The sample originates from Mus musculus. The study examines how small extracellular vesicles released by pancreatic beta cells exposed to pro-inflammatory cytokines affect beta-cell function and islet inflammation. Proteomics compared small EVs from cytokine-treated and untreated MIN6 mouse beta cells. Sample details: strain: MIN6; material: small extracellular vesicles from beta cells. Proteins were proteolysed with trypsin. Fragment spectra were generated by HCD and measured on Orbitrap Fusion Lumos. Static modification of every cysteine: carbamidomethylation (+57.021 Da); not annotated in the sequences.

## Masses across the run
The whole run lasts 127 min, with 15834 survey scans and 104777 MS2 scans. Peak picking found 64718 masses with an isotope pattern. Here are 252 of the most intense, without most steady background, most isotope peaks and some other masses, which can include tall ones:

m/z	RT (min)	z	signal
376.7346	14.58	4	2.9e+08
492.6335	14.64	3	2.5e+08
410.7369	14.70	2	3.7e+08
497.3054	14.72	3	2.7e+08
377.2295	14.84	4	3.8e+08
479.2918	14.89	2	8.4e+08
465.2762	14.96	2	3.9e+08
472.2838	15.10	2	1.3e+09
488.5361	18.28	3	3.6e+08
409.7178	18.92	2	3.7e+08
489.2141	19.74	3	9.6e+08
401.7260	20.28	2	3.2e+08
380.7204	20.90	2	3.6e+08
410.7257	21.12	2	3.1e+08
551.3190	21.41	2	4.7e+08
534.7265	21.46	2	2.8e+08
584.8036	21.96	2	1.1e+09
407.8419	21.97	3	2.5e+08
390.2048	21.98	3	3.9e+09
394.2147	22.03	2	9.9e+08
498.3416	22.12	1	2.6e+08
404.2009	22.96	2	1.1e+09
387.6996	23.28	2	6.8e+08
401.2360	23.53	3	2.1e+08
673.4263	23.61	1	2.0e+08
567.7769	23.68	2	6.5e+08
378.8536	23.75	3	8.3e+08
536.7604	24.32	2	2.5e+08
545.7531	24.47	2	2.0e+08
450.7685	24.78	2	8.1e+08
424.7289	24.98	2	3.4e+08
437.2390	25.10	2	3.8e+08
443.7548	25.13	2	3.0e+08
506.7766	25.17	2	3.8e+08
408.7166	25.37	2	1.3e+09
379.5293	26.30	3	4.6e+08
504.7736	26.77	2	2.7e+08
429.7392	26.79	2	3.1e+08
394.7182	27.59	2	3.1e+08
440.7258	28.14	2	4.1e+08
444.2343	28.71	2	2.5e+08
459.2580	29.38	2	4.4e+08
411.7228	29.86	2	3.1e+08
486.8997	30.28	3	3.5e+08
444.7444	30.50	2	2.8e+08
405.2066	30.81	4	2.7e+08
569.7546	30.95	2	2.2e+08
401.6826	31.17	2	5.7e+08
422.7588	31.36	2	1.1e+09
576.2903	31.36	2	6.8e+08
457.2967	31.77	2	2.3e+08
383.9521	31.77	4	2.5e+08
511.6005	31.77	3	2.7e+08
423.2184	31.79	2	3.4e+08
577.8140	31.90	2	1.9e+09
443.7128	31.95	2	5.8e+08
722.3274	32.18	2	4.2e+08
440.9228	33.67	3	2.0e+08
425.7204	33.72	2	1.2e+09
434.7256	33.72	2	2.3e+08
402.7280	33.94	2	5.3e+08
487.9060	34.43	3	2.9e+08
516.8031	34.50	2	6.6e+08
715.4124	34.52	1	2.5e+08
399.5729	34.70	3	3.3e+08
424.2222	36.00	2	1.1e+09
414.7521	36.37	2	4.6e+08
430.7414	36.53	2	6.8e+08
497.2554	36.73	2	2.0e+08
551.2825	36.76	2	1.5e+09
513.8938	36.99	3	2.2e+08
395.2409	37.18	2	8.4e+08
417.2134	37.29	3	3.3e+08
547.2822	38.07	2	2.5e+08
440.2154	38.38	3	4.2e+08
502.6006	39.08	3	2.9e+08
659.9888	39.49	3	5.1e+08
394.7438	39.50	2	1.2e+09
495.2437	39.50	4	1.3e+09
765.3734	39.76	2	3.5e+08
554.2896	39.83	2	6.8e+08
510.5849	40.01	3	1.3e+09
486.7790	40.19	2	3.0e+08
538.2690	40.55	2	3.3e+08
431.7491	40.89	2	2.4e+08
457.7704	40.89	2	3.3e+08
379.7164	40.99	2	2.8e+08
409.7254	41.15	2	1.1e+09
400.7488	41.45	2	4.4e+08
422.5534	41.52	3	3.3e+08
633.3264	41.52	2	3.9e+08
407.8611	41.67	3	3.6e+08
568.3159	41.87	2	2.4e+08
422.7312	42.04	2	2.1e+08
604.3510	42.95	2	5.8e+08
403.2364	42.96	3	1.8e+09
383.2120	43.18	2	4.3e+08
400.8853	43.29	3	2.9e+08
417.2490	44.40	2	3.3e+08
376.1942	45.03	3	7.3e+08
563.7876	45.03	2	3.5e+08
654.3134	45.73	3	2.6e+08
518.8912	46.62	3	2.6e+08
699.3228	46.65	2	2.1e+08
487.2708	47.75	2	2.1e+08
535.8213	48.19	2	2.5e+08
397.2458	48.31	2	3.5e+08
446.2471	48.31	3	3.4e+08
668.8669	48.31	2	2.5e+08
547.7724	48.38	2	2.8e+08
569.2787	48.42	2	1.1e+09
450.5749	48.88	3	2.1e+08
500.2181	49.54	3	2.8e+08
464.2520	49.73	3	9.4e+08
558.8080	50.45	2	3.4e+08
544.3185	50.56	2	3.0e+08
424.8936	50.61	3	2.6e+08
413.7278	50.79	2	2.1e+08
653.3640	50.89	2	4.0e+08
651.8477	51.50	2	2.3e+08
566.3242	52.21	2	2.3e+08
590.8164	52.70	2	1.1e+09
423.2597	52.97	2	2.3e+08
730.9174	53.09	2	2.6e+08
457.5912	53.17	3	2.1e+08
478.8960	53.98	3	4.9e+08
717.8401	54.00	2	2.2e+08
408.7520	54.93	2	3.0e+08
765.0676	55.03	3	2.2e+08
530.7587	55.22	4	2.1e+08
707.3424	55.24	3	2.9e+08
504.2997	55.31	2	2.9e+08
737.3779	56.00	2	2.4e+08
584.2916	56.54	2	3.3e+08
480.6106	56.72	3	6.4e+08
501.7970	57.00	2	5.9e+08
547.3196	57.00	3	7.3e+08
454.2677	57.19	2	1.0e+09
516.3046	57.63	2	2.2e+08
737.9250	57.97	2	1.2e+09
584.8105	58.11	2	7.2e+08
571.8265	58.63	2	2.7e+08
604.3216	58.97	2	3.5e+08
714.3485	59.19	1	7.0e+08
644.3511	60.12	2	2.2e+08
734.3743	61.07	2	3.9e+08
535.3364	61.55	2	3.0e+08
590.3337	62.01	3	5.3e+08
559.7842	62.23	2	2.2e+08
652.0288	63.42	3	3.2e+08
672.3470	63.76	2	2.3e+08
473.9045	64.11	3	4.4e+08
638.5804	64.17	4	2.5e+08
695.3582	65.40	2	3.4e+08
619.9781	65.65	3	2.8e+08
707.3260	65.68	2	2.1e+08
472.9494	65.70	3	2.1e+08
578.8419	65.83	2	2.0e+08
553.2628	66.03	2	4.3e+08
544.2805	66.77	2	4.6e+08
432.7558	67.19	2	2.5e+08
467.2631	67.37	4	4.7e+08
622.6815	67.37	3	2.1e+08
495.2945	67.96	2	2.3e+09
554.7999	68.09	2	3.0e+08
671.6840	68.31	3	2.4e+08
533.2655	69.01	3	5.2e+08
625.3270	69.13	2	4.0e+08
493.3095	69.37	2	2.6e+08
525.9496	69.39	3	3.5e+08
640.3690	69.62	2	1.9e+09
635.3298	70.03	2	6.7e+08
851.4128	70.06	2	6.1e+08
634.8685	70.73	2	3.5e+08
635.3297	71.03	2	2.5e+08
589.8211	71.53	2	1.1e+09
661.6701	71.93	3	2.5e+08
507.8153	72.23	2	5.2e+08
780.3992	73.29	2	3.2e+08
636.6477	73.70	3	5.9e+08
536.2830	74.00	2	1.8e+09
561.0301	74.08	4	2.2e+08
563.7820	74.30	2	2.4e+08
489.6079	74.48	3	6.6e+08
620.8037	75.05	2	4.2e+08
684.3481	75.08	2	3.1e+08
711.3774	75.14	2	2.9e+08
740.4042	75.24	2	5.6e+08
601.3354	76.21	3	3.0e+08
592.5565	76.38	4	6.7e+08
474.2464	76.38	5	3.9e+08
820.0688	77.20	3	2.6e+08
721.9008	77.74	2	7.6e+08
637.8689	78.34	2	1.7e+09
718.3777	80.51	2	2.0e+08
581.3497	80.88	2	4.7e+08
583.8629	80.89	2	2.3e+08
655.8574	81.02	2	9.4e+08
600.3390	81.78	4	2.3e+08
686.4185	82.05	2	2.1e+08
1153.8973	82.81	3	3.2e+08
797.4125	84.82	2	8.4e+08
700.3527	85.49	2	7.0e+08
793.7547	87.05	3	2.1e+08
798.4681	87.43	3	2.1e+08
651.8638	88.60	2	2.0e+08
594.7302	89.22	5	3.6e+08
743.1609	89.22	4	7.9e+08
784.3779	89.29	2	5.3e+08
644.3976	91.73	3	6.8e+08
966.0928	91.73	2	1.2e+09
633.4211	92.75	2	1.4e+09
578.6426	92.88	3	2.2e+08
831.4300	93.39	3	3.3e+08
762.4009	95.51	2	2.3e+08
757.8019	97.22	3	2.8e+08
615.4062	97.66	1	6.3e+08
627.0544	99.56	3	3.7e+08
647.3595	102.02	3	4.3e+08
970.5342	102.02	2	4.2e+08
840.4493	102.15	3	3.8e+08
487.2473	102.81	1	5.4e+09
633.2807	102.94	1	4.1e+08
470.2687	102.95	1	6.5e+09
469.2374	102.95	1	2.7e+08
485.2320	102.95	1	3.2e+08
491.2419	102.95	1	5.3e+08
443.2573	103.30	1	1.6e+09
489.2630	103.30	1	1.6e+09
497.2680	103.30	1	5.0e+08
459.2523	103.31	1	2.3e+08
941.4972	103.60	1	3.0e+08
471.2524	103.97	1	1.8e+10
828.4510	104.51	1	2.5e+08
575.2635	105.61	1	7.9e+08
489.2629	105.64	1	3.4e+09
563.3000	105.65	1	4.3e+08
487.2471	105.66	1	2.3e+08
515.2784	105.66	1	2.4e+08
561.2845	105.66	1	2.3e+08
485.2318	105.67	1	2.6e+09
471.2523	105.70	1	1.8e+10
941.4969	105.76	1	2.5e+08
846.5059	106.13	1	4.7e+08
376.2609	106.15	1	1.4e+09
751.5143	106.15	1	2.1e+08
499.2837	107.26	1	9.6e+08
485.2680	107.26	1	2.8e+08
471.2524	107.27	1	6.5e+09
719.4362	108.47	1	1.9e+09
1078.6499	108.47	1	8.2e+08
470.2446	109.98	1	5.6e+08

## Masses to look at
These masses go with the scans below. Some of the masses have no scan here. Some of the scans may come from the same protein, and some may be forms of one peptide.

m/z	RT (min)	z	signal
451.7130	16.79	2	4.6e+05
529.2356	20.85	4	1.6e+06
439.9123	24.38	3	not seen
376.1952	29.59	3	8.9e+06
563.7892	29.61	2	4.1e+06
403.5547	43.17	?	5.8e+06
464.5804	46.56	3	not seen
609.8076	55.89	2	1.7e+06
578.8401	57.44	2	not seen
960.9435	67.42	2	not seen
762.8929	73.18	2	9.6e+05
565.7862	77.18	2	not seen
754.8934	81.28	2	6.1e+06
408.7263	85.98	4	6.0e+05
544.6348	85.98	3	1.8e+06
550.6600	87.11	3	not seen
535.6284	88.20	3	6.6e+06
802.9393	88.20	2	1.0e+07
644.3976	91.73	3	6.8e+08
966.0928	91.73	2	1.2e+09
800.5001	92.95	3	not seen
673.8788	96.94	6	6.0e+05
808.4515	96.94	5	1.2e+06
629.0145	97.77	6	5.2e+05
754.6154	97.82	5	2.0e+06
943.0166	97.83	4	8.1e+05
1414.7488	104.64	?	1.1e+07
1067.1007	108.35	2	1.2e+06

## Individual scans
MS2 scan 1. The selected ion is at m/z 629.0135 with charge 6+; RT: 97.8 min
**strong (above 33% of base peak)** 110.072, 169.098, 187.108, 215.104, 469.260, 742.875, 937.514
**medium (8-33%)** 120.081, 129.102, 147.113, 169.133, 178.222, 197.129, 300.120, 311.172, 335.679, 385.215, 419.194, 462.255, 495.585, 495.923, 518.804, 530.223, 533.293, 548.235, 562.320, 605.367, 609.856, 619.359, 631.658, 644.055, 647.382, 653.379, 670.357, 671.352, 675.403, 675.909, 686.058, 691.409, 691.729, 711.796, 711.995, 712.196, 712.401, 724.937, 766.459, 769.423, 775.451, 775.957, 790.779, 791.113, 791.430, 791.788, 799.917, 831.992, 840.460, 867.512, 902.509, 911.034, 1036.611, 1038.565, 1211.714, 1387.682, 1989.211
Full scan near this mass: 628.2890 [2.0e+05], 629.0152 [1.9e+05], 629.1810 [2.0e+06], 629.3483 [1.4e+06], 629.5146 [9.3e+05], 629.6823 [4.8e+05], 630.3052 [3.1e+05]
Ions assigned:
y9: 937.514
y14++: 742.875
y9++: 469.260
a2: 187.108
b2: 215.104
int. PA: 169.098
H immonium: 110.072
y6: 670.357
F immonium: 120.081
y8: 840.460
y7: 769.423
int. PV-CO: 169.133
y5: 533.293
y14+++ M+1: 495.923
y14+++: 495.585
y10: 1038.565
int. PSD: 300.120
int. PV: 197.129
y4: 462.255
y6++: 335.679
int. PVN: 311.172
y1: 147.113
y7++: 385.215
int. PSDFT: 548.235
y18+++: 631.658
y1-H2O: 129.102
b15++: 831.992
y13: 1387.682
Shortlist:
  VDPVNFKLLSHSLLVTLASHLPSDFTPAVHASLDK, 90%

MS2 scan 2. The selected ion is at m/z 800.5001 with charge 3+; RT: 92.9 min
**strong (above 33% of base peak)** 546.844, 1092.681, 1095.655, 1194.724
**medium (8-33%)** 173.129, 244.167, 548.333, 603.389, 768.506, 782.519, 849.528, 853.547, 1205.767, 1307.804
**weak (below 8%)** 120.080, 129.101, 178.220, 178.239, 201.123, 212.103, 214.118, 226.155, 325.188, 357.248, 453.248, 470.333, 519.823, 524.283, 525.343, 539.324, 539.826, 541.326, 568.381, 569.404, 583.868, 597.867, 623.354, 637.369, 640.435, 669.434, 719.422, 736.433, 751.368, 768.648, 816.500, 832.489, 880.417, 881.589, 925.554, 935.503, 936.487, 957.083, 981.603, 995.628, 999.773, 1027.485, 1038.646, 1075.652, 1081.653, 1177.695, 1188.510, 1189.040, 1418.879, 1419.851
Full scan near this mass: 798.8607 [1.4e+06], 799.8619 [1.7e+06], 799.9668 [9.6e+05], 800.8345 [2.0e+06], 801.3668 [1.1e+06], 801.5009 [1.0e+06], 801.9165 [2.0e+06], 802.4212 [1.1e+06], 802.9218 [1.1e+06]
Ions assigned:
y10: 1092.681
b13: 1194.724
y10++: 546.844
b12: 1095.655
b14: 1307.804
y2: 244.167
y11: 1205.767
y11++: 603.389
y7: 768.506
b12++: 548.333
int. VT-CO: 173.129
b9: 853.547
b8: 782.519
y1-H2O: 129.101
b10: 981.603
b13++: 597.867
int. PN: 212.103
y8: 881.589
y3: 357.248
y9: 995.628
y4: 470.333
int. LPN: 325.188
int. PNIQAV: 623.354
b11++: 519.823
int. PNIQ: 453.248
b6: 568.381
int. VT: 201.123
b12-NH3++: 539.826
y6: 640.435
y14: 1418.879
b12-H2O++: 539.324
b5-H2O++: 226.155
y10-NH3: 1075.652
y5: 569.404
int. PNIQA: 524.283
b11: 1038.646
b17++: 816.500
b13-NH3: 1177.695
int. GGV: 214.118
b7: 669.434
b20-NH3++: 957.083
Shortlist:
  KLLGGVTIAQGGVLPNIQAVLLPK, 99%
Source protein: Histone H2AX (H2ax, P27661) (or a close relative)

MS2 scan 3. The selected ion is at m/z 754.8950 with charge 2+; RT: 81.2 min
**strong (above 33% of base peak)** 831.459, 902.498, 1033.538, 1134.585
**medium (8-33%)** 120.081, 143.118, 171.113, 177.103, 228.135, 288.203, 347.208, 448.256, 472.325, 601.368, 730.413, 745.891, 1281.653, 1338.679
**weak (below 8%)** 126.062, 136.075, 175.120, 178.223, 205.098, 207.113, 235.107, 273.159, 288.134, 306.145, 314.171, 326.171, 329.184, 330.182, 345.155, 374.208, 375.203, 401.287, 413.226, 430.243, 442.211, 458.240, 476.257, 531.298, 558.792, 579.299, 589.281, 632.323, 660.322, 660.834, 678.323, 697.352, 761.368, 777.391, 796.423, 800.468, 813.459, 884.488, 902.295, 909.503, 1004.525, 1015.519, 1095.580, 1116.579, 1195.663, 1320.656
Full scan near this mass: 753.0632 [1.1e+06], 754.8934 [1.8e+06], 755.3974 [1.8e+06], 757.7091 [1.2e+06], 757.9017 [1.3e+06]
Ions assigned:
y10: 1134.585
y8: 902.498
y9: 1033.538
y7: 831.459
y6: 730.413
a4: 347.208
b3: 228.135
parent-H2O++: 745.891
y12: 1338.679
y5: 601.368
F immonium: 120.081
a2: 143.118
y2: 288.203
y4: 472.325
int. GF-CO: 177.103
b2: 171.113
y11: 1281.653
a5: 448.256
int. GFT: 306.145
y12-H2O++: 660.834
b5: 476.257
y1: 175.120
b5-H2O: 458.240
b6-H2O: 589.281
y8-H2O: 884.488
b7-H2O: 660.322
y11-H2O++: 632.323
int. EAI: 314.171
b4: 375.203
y3: 401.287
y10-H2O: 1116.579
int. GFT-H2O: 288.134
y10-H2O++: 558.792
y9-H2O: 1015.519
int. GF: 205.098
b8-H2O: 761.368
b7: 678.323
y12-H2O: 1320.656
Shortlist:
  GLGFTMATEEAIIR, 99%
Source protein: Major vault protein (Mvp, Q3THX5)

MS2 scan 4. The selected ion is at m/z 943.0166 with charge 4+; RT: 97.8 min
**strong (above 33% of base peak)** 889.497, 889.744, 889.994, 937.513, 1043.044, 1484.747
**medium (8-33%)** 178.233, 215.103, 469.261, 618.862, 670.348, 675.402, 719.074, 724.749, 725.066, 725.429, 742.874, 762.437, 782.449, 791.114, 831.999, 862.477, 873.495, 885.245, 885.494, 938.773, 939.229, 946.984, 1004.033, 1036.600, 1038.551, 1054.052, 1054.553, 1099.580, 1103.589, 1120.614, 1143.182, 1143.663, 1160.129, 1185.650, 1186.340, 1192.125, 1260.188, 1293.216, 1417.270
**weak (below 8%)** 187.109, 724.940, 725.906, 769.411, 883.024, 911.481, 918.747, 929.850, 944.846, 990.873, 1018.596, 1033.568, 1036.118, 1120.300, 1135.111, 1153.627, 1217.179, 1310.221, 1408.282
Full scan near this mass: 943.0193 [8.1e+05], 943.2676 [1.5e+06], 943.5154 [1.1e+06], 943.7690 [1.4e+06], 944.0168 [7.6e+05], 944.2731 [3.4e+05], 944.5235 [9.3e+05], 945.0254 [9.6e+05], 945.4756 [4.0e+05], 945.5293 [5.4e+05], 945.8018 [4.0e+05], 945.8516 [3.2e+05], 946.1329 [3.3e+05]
Same neutral mass as scan 1, at another charge and at about the same time. The peaks in common include that scan's b2, b15++, y6, y7, y9, y9++, y10 and y14++.
Ions assigned:
y33++++ M+1: 889.744
y33++++ M+2: 889.994
y9: 937.513
y14: 1484.747
y33++++: 889.497
y9++: 469.261
y20++ M+1: 1054.553
y33+++: 1185.650
y21++: 1103.589
parent-NH3++++: 938.773
y14++: 742.874
y20++: 1054.052
b20+++: 724.749
b16-H2O++: 873.495
b14++: 782.449
b21+++: 762.437
y6: 670.348
y22++: 1160.129
b15++: 831.999
b2: 215.103
y10: 1038.551
y24++: 1260.188
y18++: 946.984
b26+++: 944.846
b13++: 725.906
a2: 187.109
b26-NH3++: 1408.282
y7: 769.411
Shortlist:
  VDPVNFKLLSHSLLVTLASHLPSDFTPAVHASLDK, 90%

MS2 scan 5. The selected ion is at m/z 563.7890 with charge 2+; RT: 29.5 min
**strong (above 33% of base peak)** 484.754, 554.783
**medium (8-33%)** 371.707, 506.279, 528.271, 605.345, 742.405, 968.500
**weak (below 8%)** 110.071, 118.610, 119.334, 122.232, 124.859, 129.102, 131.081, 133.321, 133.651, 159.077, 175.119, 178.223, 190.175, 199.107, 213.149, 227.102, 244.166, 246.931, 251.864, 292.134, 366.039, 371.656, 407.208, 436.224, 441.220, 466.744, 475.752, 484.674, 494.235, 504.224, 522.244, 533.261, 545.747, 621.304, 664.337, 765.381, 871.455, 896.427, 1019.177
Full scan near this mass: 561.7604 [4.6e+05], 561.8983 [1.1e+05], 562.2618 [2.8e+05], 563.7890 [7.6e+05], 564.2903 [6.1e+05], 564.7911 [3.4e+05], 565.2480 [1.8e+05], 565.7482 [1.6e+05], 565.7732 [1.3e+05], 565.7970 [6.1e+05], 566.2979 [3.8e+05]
Ions assigned:
y8++: 484.754
parent-H2O++: 554.783
y6++: 371.707
y6: 742.405
y8: 968.500
y4: 506.279
y5: 605.345
y9++: 528.271
y7: 871.455
int. PE: 227.102
y8-H2O++: 475.752
y3: 407.208
b6: 621.304
int. PE-CO: 199.107
a2: 131.081
b5-H2O: 504.224
y7++: 436.224
H immonium: 110.071
y1: 175.119
b2: 159.077
Shortlist:
  ASPEHVVMTR, 99%

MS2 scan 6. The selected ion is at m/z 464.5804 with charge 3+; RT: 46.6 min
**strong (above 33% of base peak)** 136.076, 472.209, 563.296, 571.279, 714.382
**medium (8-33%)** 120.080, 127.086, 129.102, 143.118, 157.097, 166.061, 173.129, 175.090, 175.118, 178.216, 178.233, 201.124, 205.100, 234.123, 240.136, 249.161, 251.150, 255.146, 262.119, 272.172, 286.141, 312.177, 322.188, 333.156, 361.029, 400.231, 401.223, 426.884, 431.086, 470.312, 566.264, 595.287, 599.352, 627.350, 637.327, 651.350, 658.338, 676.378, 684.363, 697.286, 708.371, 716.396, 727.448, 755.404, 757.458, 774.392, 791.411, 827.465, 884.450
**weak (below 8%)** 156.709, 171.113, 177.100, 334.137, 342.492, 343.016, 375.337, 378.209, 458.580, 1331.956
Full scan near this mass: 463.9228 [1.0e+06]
Ions assigned:
y4: 571.279
y3: 472.209
b7: 708.371
b3: 322.188
y1: 175.118
y6: 755.404
b2: 251.150
y5: 684.363
b6: 637.327
y11+++: 426.884
y7: 884.450
y2: 312.177
y4++: 286.141
parent-H2O+++: 458.580
y6++: 378.209
Shortlist:
  LHASVEALVCHR, 99%
Source protein: Sorting nexin-2 (Snx2, Q9CWK8)

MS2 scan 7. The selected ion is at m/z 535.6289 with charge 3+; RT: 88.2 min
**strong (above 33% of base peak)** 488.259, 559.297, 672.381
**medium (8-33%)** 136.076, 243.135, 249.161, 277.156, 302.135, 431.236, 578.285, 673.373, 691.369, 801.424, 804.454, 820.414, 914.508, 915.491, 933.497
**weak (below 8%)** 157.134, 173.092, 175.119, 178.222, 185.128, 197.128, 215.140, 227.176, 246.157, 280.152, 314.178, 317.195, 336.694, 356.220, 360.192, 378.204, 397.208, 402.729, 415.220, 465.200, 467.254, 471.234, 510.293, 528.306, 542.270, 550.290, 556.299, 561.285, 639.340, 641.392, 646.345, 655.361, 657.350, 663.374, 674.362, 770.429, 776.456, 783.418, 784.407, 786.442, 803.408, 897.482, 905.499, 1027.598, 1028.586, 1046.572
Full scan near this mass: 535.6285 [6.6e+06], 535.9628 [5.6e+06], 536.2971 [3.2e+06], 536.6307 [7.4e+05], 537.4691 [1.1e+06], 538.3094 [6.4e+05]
Ions assigned:
y5: 488.259
y6: 559.297
y7: 672.381
y8: 801.424
b6: 691.369
b8: 933.497
a2: 249.161
b8-H2O: 915.491
b5: 578.285
Y immonium: 136.076
y4: 431.236
b7: 804.454
y9: 914.508
int. EI: 243.135
b2: 277.156
int. TAE: 302.135
int. LTAE: 415.220
b7-H2O: 786.442
int. LT: 215.140
y5-NH3: 471.234
y3: 317.195
y6++: 280.152
y1: 175.119
y8-H2O: 783.418
y7++: 336.694
a6: 663.374
y6-NH3: 542.270
y2: 246.157
int. EIL: 356.220
y7-NH3: 655.361
b3: 378.204
a5: 550.290
int. LA-CO: 157.134
int. TA: 173.092
int. LA: 185.128
a8: 905.499
int. LT-H2O: 197.128
y9-NH3: 897.482
b3-H2O: 360.192
a7: 776.456
int. IL: 227.176
y10: 1027.598
b9: 1046.572
Shortlist:
  YLTAEILELAGNAAR, 99%
Source protein: Histone H2AX (H2ax, P27661) (or a close relative)

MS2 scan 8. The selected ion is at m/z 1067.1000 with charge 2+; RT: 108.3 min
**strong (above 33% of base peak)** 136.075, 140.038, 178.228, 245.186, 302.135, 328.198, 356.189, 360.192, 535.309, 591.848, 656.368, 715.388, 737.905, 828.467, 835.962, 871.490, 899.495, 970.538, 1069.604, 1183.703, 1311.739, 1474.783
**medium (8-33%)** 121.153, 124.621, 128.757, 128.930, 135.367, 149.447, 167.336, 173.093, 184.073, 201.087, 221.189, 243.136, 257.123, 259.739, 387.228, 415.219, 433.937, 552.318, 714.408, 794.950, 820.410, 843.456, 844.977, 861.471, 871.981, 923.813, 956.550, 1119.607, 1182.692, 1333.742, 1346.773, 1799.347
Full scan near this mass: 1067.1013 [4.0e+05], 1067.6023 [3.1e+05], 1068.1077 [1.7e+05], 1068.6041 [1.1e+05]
Ions assigned:
b14: 1311.739
b12: 1069.604
b5: 356.189
b11: 970.538
Y immonium: 136.075
int. TAE: 302.135
b15: 1474.783
int. PVY: 360.192
b10: 899.495
b9: 828.467
y2: 245.186
a5: 328.198
b8: 715.388
b13 M+1: 1183.703
b13: 1182.692
b7: 552.318
int. GAGA: 257.123
int. LTAE: 415.219
Shortlist:
  VGAGAPVYLAAVLEYLTAEIL, 99%
Source protein: Histone H2AX (H2ax, P27661) (or a close relative)

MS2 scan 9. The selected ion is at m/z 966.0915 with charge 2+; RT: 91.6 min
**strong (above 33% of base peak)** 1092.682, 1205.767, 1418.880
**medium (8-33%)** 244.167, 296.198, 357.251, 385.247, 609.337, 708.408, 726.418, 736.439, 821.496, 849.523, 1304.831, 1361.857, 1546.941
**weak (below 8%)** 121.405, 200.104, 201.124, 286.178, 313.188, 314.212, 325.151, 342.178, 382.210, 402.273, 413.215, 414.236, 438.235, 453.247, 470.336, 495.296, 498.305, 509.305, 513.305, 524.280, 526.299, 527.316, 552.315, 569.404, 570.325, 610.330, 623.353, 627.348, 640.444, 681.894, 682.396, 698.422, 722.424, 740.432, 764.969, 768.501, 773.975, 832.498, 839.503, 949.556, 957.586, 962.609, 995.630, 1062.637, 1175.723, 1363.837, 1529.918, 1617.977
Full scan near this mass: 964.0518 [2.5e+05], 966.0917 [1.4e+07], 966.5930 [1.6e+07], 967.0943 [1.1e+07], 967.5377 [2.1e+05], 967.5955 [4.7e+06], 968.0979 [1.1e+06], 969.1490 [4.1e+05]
Relative to scan 2, the neutral mass is about 468.31 Da lighter. The peaks in common include scan 2's y4, y5, y6, y7, y9, y10, y11 and y14. Shifted by that mass: that scan's b7 to 201.124 (b2 here), b8 to 314.212 (b3 here), b10 to 513.305 (b5 here), b11 to 570.325 (b6 here), b12 to 627.348 (b7 here).
Ions assigned:
y10: 1092.682
y11: 1205.767
y14: 1418.880
b3-H2O: 296.198
y2: 244.167
y13: 1361.857
y15: 1546.941
b4: 385.247
b8: 726.418
y3: 357.251
b8-H2O: 708.408
y12: 1304.831
b9-H2O: 821.496
b7-H2O: 609.337
b5: 513.305
b9: 839.503
b7: 627.348
y4: 470.336
int. IAQ: 313.188
y16: 1617.977
y15-NH3: 1529.918
b2: 201.124
int. PNIQAV: 623.353
b5-H2O: 495.296
y7: 768.501
b3: 314.212
a8: 698.422
int. TIAQ: 414.236
int. PNIQ: 453.247
parent-NH3++: 957.586
y6: 640.444
int. TIA: 286.178
int. QGGV: 342.178
int. AQ: 200.104
y5: 569.404
b6-H2O: 552.315
b6: 570.325
y15++: 773.975
y9: 995.630
Shortlist:
  VTIAQGGVLPNIQAVLLPK, 99%
Source protein: Histone H2AX (H2ax, P27661) (or a close relative)

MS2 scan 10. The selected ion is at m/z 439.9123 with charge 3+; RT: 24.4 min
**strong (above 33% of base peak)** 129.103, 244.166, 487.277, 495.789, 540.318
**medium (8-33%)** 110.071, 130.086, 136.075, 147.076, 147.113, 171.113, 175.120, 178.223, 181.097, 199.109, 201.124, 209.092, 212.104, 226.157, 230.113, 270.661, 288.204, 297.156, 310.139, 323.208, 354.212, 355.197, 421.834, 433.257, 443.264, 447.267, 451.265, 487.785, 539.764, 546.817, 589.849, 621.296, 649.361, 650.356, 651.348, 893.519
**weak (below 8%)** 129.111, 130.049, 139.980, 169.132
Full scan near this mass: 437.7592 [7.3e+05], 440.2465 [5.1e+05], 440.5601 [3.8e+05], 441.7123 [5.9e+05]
Ions assigned:
y9++: 495.789
y5: 540.318
y2: 244.166
y1-H2O: 129.103
y9-NH3++: 487.277
int. PPK: 323.208
int. QPA: 297.156
y5++: 270.661
b2-H2O: 209.092
y2-H2O: 226.157
y8++: 447.267
int. PPKQ: 451.265
y1: 147.113
b6: 650.356
y1-NH3: 130.086
y8: 893.519
y3-H2O: 354.212
y3-NH3: 355.197
y6-NH3: 651.348
b3-H2O: 310.139
a2: 199.109
y4: 443.264
Shortlist:
  EPTPPKQPAQPK, 99%
Source protein: Prosaposin (Psap, Q61207)

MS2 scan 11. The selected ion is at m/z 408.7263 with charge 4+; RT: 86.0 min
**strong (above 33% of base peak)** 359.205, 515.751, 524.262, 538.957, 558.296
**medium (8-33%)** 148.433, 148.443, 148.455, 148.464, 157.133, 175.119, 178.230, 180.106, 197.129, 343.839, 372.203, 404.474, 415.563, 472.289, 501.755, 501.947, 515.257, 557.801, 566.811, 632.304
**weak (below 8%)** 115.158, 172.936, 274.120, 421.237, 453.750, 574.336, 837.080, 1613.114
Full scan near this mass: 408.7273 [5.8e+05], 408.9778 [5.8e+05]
Ions assigned:
y3: 359.205
b10++: 524.262
y1: 175.119
b10-H2O++: 515.257
y4: 472.289
y3++: 180.106
b2: 197.129
Shortlist:
  VPTEGHSEPILLPSR, 90%
Source protein: Forkhead box protein O4 (Foxo4, Q9WVH3)

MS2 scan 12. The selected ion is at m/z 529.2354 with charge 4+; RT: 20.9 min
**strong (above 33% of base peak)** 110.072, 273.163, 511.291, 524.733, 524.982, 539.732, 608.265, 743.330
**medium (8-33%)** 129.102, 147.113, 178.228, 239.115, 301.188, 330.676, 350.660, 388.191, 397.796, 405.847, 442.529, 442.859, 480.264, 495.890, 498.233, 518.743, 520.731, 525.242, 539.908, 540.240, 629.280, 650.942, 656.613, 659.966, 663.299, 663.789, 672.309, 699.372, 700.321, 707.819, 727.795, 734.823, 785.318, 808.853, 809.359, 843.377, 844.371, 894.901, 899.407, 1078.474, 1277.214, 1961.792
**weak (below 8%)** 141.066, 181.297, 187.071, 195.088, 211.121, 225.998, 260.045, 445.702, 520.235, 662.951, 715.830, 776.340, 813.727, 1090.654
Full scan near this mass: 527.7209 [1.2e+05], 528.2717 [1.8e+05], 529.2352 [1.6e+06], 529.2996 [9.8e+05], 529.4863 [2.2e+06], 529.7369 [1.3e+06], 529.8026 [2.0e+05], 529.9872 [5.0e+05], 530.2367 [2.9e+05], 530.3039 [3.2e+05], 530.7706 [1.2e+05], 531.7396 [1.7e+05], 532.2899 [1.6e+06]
Ions assigned:
parent-NH3++++: 524.982
parent-H2O++++: 524.733
y5++: 273.163
y11++: 608.265
y14++: 743.330
H immonium: 110.072
y10++: 539.732
y6++: 330.676
y11+++: 405.847
b2: 239.115
b5: 498.233
y16++: 844.371
y12-NH3++: 663.789
y13++: 707.819
b6: 629.280
b19+++: 656.613
y15++ M+1: 809.359
b15++: 785.318
y15++: 808.853
b7: 700.321
y17++: 894.901
y7++: 388.191
y1-H2O: 129.102
y10: 1078.474
b14++: 727.795
y1: 147.113
b7++: 350.660
b10++: 518.743
b9: 899.407
y14+++: 495.890
y14-NH3++: 734.823
y12-H2O++: 663.299
int. HG: 195.088
y8++: 445.702
a2: 211.121
Shortlist:
  HTSTAMAAQHGMDDDGRGQK, 99%

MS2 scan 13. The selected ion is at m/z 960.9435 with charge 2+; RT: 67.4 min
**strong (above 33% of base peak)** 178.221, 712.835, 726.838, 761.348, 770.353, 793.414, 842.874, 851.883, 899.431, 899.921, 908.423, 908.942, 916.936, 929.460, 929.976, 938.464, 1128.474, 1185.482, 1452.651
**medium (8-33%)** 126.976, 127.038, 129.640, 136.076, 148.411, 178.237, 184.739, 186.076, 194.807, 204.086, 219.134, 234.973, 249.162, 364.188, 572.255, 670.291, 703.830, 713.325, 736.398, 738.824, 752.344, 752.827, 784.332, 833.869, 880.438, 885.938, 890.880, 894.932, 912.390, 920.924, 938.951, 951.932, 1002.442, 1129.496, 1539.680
Ions assigned:
b9: 1128.474
b15-H2O++: 842.874
b14-H2O++: 761.348
b10: 1185.482
b16-H2O++: 899.431
b13: 1452.651
b16-NH3++: 899.921
y9: 908.423
b13++: 726.838
y8: 793.414
b14++: 770.353
b15++: 851.883
y7: 736.398
b14: 1539.680
parent-H2O++: 951.932
y3-H2O: 364.188
b6: 784.332
b7: 912.390
b4: 572.255
Y immonium: 136.076
y2: 219.134
b12++: 670.291
Shortlist:
  NWRDPDQTDGPGLSYLS, 99%

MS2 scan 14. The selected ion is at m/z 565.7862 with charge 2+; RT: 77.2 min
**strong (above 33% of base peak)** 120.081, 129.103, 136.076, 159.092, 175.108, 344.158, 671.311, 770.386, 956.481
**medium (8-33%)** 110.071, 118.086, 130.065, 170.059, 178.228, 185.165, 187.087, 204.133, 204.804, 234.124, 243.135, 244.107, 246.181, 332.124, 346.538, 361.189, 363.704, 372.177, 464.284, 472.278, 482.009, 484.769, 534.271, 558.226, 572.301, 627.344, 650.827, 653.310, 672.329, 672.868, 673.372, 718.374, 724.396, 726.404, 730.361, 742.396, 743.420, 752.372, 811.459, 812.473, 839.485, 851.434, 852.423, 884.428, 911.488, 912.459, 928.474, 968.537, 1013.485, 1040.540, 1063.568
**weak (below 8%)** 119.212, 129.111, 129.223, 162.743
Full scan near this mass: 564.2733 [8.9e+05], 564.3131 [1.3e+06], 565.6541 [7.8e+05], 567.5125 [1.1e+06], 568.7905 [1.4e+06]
Ions assigned:
b7: 770.386
Y immonium: 136.076
W immonium: 159.092
y2: 175.108
b6: 671.311
y3: 361.189
b9: 1013.485
b7-H2O: 752.372
b6-H2O: 653.310
b5: 558.226
H immonium: 110.071
y1: 118.086
Shortlist:
  EGAHYLVWGV, 99%

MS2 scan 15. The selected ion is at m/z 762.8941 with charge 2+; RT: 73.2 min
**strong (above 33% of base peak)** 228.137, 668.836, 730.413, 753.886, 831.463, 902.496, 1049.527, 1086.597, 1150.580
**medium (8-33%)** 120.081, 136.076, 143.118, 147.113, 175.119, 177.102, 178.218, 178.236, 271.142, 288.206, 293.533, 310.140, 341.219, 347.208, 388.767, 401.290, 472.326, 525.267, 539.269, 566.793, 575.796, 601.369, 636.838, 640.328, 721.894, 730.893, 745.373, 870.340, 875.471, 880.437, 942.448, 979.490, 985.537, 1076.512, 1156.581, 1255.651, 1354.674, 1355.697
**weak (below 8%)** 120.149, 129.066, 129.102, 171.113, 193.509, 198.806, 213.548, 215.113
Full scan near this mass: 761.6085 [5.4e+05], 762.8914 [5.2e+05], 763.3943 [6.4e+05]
Against scan 3, this peptide measures about 16.00 Da heavier. Shared peaks include that scan's y1, y2, y3, y4, y5, y6, y7 and y8. Moved by the same mass: scan 3's y9 to 1049.527, y10 to 1150.580, y12 to 1354.674.
Ions assigned:
y8: 902.496
y7: 831.463
y10: 1150.580
y9: 1049.527
parent-H2O++: 753.886
y6: 730.413
y12-H2O++: 668.836
b3: 228.137
F immonium: 120.081
y9-CH4SO: 985.537
y10++: 575.796
y1: 175.119
y5: 601.369
y2: 288.206
y4: 472.326
a2: 143.118
y12: 1354.674
y10-H2O++: 566.793
parent-CH4SO++: 730.893
y11-H2O++: 640.328
y9++: 525.267
y3: 401.290
b2: 171.113
Shortlist:
  GLGFTM(+15.99)ATEEAIIR, 99%
Source protein: Major vault protein (Mvp, Q3THX5)

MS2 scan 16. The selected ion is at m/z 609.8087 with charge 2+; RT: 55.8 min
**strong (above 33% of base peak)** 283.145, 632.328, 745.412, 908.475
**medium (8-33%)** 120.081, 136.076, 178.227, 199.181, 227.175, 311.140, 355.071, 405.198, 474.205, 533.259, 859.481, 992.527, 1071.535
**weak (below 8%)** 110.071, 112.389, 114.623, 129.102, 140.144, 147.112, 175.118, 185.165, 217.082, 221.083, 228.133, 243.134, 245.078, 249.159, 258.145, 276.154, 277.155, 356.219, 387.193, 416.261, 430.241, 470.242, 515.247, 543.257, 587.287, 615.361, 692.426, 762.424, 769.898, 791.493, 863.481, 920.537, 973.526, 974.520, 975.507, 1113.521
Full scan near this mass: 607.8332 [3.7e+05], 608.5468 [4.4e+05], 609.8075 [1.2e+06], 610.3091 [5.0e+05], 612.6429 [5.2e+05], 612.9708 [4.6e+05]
Ions assigned:
y7: 908.475
a2: 283.145
y5: 632.328
y6: 745.412
Y immonium: 136.076
F immonium: 120.081
b2: 311.140
y8: 1071.535
y4: 533.259
b3: 474.205
y3: 405.198
int. YI-CO: 249.159
int. YI: 277.155
y2: 276.154
y1-H2O: 129.102
y1: 147.112
y4-H2O: 515.247
y3-H2O: 387.193
y2-H2O: 258.145
b4: 587.287
Shortlist:
  FYYIVQEEK, 99%
Source protein: Collectin-10 (Colec10, Q8CF98)

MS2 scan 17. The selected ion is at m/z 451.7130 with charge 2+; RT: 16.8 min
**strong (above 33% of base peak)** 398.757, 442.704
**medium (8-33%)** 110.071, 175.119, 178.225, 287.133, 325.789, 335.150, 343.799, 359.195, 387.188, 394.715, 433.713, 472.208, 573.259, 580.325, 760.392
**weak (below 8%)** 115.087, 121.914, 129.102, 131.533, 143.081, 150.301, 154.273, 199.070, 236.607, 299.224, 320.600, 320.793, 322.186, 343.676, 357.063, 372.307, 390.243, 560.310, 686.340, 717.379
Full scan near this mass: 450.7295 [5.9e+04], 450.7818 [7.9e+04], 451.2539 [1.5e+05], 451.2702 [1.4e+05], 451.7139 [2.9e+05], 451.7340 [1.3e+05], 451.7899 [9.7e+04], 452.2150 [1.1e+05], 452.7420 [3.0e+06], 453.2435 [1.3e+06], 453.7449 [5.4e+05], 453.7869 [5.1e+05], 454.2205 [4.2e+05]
Ions assigned:
parent-H2O++: 442.704
y4: 573.259
y3: 472.208
y1: 175.119
y4++: 287.133
y2: 335.150
y6++: 387.188
H immonium: 110.071
y5: 686.340
y5++: 343.676
b2-H2O: 199.070
Shortlist:
  ESLTHCR, 99%
Source protein: Collectin-10 (Colec10, Q8CF98)

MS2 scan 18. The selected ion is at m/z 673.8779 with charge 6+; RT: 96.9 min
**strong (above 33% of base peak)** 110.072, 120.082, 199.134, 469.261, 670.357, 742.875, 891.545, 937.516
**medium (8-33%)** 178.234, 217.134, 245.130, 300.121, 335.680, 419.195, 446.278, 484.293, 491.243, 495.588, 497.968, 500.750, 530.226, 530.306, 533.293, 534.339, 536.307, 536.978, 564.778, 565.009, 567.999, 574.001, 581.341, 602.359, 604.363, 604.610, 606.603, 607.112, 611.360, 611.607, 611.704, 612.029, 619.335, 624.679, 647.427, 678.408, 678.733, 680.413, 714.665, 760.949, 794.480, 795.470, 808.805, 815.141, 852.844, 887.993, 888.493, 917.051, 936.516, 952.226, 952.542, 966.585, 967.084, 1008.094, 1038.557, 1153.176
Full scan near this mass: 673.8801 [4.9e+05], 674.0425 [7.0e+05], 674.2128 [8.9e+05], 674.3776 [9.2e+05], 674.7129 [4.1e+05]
Relative to scan 1, the neutral mass is about 269.19 Da heavier. Recurring here: scan 1's y5, y6, y6++, y9, y9++, y10, y14++ and y14+++. Shifted by that mass, divided by the ion's charge: scan 1's b2 to 484.293 (b4 here), b15++ to 966.585 (b17++ here).
Ions assigned:
y9: 937.516
y14++: 742.875
H immonium: 110.072
F immonium: 120.082
y6: 670.357
y9++: 469.261
y14+++: 495.588
b4: 484.293
b14+++: 536.307
y5: 533.293
b16+++: 611.704
b17++ M+1: 967.084
b15+++: 574.001
b18+++: 678.408
b5: 581.341
y6++: 335.680
b6: 680.413
int. PSD: 300.121
b17++: 966.585
y10: 1038.557
b18-H2O++: 1008.094
b16++: 917.051
Shortlist:
  LRVDPVNFKLLSHSLLVTLASHLPSDFTPAVHASLDK, 90%

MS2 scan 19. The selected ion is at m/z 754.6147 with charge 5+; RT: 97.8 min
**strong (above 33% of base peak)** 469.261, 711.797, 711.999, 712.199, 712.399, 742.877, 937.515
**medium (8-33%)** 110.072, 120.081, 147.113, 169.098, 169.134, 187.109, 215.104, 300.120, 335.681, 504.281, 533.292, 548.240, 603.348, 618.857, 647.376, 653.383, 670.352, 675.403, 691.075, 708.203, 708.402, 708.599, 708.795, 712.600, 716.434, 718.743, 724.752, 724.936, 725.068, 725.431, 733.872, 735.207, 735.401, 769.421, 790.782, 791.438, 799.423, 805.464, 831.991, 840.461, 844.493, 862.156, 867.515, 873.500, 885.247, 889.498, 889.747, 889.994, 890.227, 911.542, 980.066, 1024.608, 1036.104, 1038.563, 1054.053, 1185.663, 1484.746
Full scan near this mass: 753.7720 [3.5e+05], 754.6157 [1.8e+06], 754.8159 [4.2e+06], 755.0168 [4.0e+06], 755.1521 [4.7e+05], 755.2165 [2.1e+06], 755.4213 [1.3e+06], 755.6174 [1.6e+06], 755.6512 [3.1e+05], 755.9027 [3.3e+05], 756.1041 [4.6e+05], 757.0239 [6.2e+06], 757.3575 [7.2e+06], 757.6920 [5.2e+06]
The same neutral mass as scan 4, in a different charge state and at about the same time. Recurring here: that scan's y7, y9, y9++, y10, y14, y14++, y20++ and y33+++.
Ions assigned:
y9: 937.515
y14++: 742.877
y33^5 M+2: 712.199
y33^5 M+1: 711.999
y33^5 M+3: 712.399
y9++: 469.261
y33^5: 711.797
y6: 670.352
b2: 215.104
y8: 840.461
H immonium: 110.072
F immonium: 120.081
b20+++: 724.752
a2: 187.109
y14: 1484.746
y7: 769.421
b24+++: 862.156
y15++: 799.423
y5: 533.292
y10: 1038.563
y6++: 335.681
int. PA: 169.098
y14-H2O++: 733.872
b16-H2O++: 873.500
y33+++: 1185.663
b15++: 831.991
y1: 147.113
int. PSDFT: 548.240
int. PSD: 300.120
y20++: 1054.053
Shortlist:
  VDPVNFKLLSHSLLVTLASHLPSDFTPAVHASLDK, 90%
Further peaks fit a co-eluting peptide: VVHAVEVALATFNAESNGSYLQLVEISR [z=4] - y4 504.281, y5 603.348, y6 716.434, b8 805.464, y7 844.493

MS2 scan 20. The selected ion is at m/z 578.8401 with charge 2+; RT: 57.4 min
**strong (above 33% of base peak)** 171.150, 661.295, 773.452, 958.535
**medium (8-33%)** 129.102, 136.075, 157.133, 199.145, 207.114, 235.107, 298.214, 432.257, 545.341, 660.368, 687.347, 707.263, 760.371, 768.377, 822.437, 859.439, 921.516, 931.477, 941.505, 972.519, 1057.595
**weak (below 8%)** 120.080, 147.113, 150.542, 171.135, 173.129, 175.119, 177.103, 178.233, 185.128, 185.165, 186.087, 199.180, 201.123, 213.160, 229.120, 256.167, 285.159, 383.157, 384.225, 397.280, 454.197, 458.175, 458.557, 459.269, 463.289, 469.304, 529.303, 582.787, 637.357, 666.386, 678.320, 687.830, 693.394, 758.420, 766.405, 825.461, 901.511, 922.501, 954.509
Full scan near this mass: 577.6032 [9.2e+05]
Ions assigned:
y9: 958.535
a2: 171.150
y7: 773.452
y6: 660.368
b2: 199.145
y5: 545.341
y4: 432.257
y9-NH3: 941.505
y10: 1057.595
y1: 175.119
int. IS-CO: 173.129
int. GQ: 186.087
y8: 901.511
int. IS: 201.123
int. LD: 229.120
y10++: 529.303
b3: 256.167
b4: 384.225
Shortlist:
  VVGQLDISVAR, 99%
Source protein: Collectin-10 (Colec10, Q8CF98)
Further peaks fit a co-eluting peptide: ALIVVPCAEGK [z=2] - y1 147.113, b2 185.128, b3 298.214, b4 397.280, y6 661.295, y7 760.371, y8 859.439, y9 972.519

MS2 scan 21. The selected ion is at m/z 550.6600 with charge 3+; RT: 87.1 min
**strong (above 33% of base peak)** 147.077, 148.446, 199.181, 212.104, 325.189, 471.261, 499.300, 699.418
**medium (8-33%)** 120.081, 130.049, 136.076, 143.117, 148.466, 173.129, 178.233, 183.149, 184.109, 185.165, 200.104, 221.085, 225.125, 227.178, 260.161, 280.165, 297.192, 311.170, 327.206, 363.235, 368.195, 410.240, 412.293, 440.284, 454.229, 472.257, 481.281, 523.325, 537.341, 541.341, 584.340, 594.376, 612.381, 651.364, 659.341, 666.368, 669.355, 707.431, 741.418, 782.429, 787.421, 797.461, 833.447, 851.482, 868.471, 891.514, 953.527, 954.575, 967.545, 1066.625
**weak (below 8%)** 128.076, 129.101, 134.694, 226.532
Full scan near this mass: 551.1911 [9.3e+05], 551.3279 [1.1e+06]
Ions assigned:
y1: 147.077
y4: 471.261
int. LPN: 325.189
a2: 199.181
y1-NH3: 130.049
y2: 260.161
y4-NH3: 454.229
b6-H2O: 523.325
y5: 584.340
b2: 227.178
b6: 541.341
b12: 1066.625
int. LGGV: 327.206
b11: 967.545
a5: 412.293
y8: 797.461
b5: 440.284
Shortlist:
  LLGGVTIAQGGVLPNIQ, 99%
Source protein: Histone H2AX (H2ax, P27661) (or a close relative)

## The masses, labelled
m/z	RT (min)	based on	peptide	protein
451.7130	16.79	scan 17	ESLTHCR	Colec10
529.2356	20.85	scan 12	HTSTAMAAQHGMDDDGRGQK	-
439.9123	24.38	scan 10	EPTPPKQPAQPK	Psap
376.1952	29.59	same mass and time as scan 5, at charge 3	ASPEHVVMTR	-
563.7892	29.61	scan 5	ASPEHVVMTR	-
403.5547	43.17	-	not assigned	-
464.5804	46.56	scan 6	LHASVEALVCHR	Snx2
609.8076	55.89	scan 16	FYYIVQEEK	Colec10
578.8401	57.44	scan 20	VVGQLDISVAR	Colec10
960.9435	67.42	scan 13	NWRDPDQTDGPGLSYLS	-
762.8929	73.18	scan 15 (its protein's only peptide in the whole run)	GLGFTM(+15.99)ATEEAIIR	Mvp (rests on one peptide)
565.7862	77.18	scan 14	EGAHYLVWGV	-
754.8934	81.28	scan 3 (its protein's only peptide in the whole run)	GLGFTMATEEAIIR	Mvp (rests on one peptide)
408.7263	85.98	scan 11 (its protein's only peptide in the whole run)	VPTEGHSEPILLPSR	Foxo4 (rests on one peptide)
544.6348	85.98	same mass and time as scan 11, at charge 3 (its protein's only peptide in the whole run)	VPTEGHSEPILLPSR	Foxo4 (rests on one peptide)
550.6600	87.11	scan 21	LLGGVTIAQGGVLPNIQ	H2ax (or a close relative)
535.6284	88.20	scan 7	YLTAEILELAGNAAR	H2ax (or a close relative)
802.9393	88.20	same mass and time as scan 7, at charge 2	YLTAEILELAGNAAR	H2ax (or a close relative)
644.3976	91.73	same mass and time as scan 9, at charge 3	VTIAQGGVLPNIQAVLLPK	H2ax (or a close relative)
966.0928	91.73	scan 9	VTIAQGGVLPNIQAVLLPK	H2ax (or a close relative)
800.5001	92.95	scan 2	KLLGGVTIAQGGVLPNIQAVLLPK	H2ax (or a close relative)
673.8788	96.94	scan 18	LRVDPVNFKLLSHSLLVTLASHLPSDFTPAVHASLDK	-
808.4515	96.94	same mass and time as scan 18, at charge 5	LRVDPVNFKLLSHSLLVTLASHLPSDFTPAVHASLDK	-
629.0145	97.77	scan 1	VDPVNFKLLSHSLLVTLASHLPSDFTPAVHASLDK	-
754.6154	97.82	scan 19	VDPVNFKLLSHSLLVTLASHLPSDFTPAVHASLDK	-
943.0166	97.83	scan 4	VDPVNFKLLSHSLLVTLASHLPSDFTPAVHASLDK	-
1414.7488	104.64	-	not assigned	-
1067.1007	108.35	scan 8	VGAGAPVYLAAVLEYLTAEIL	H2ax (or a close relative)

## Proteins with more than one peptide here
- Scans 2, 7, 8, 9 and 21: 5 peptides of Histone H2AX (H2ax, P27661). These scans cover residues 44-72 and 96-119 of its 143 residues. Each could also come from a close relative.
- Scans 16, 17 and 20: 3 peptides of Collectin-10 (Colec10, Q8CF98). These scans cover residues 127-137, 159-167 and 171-177 of its 277 residues.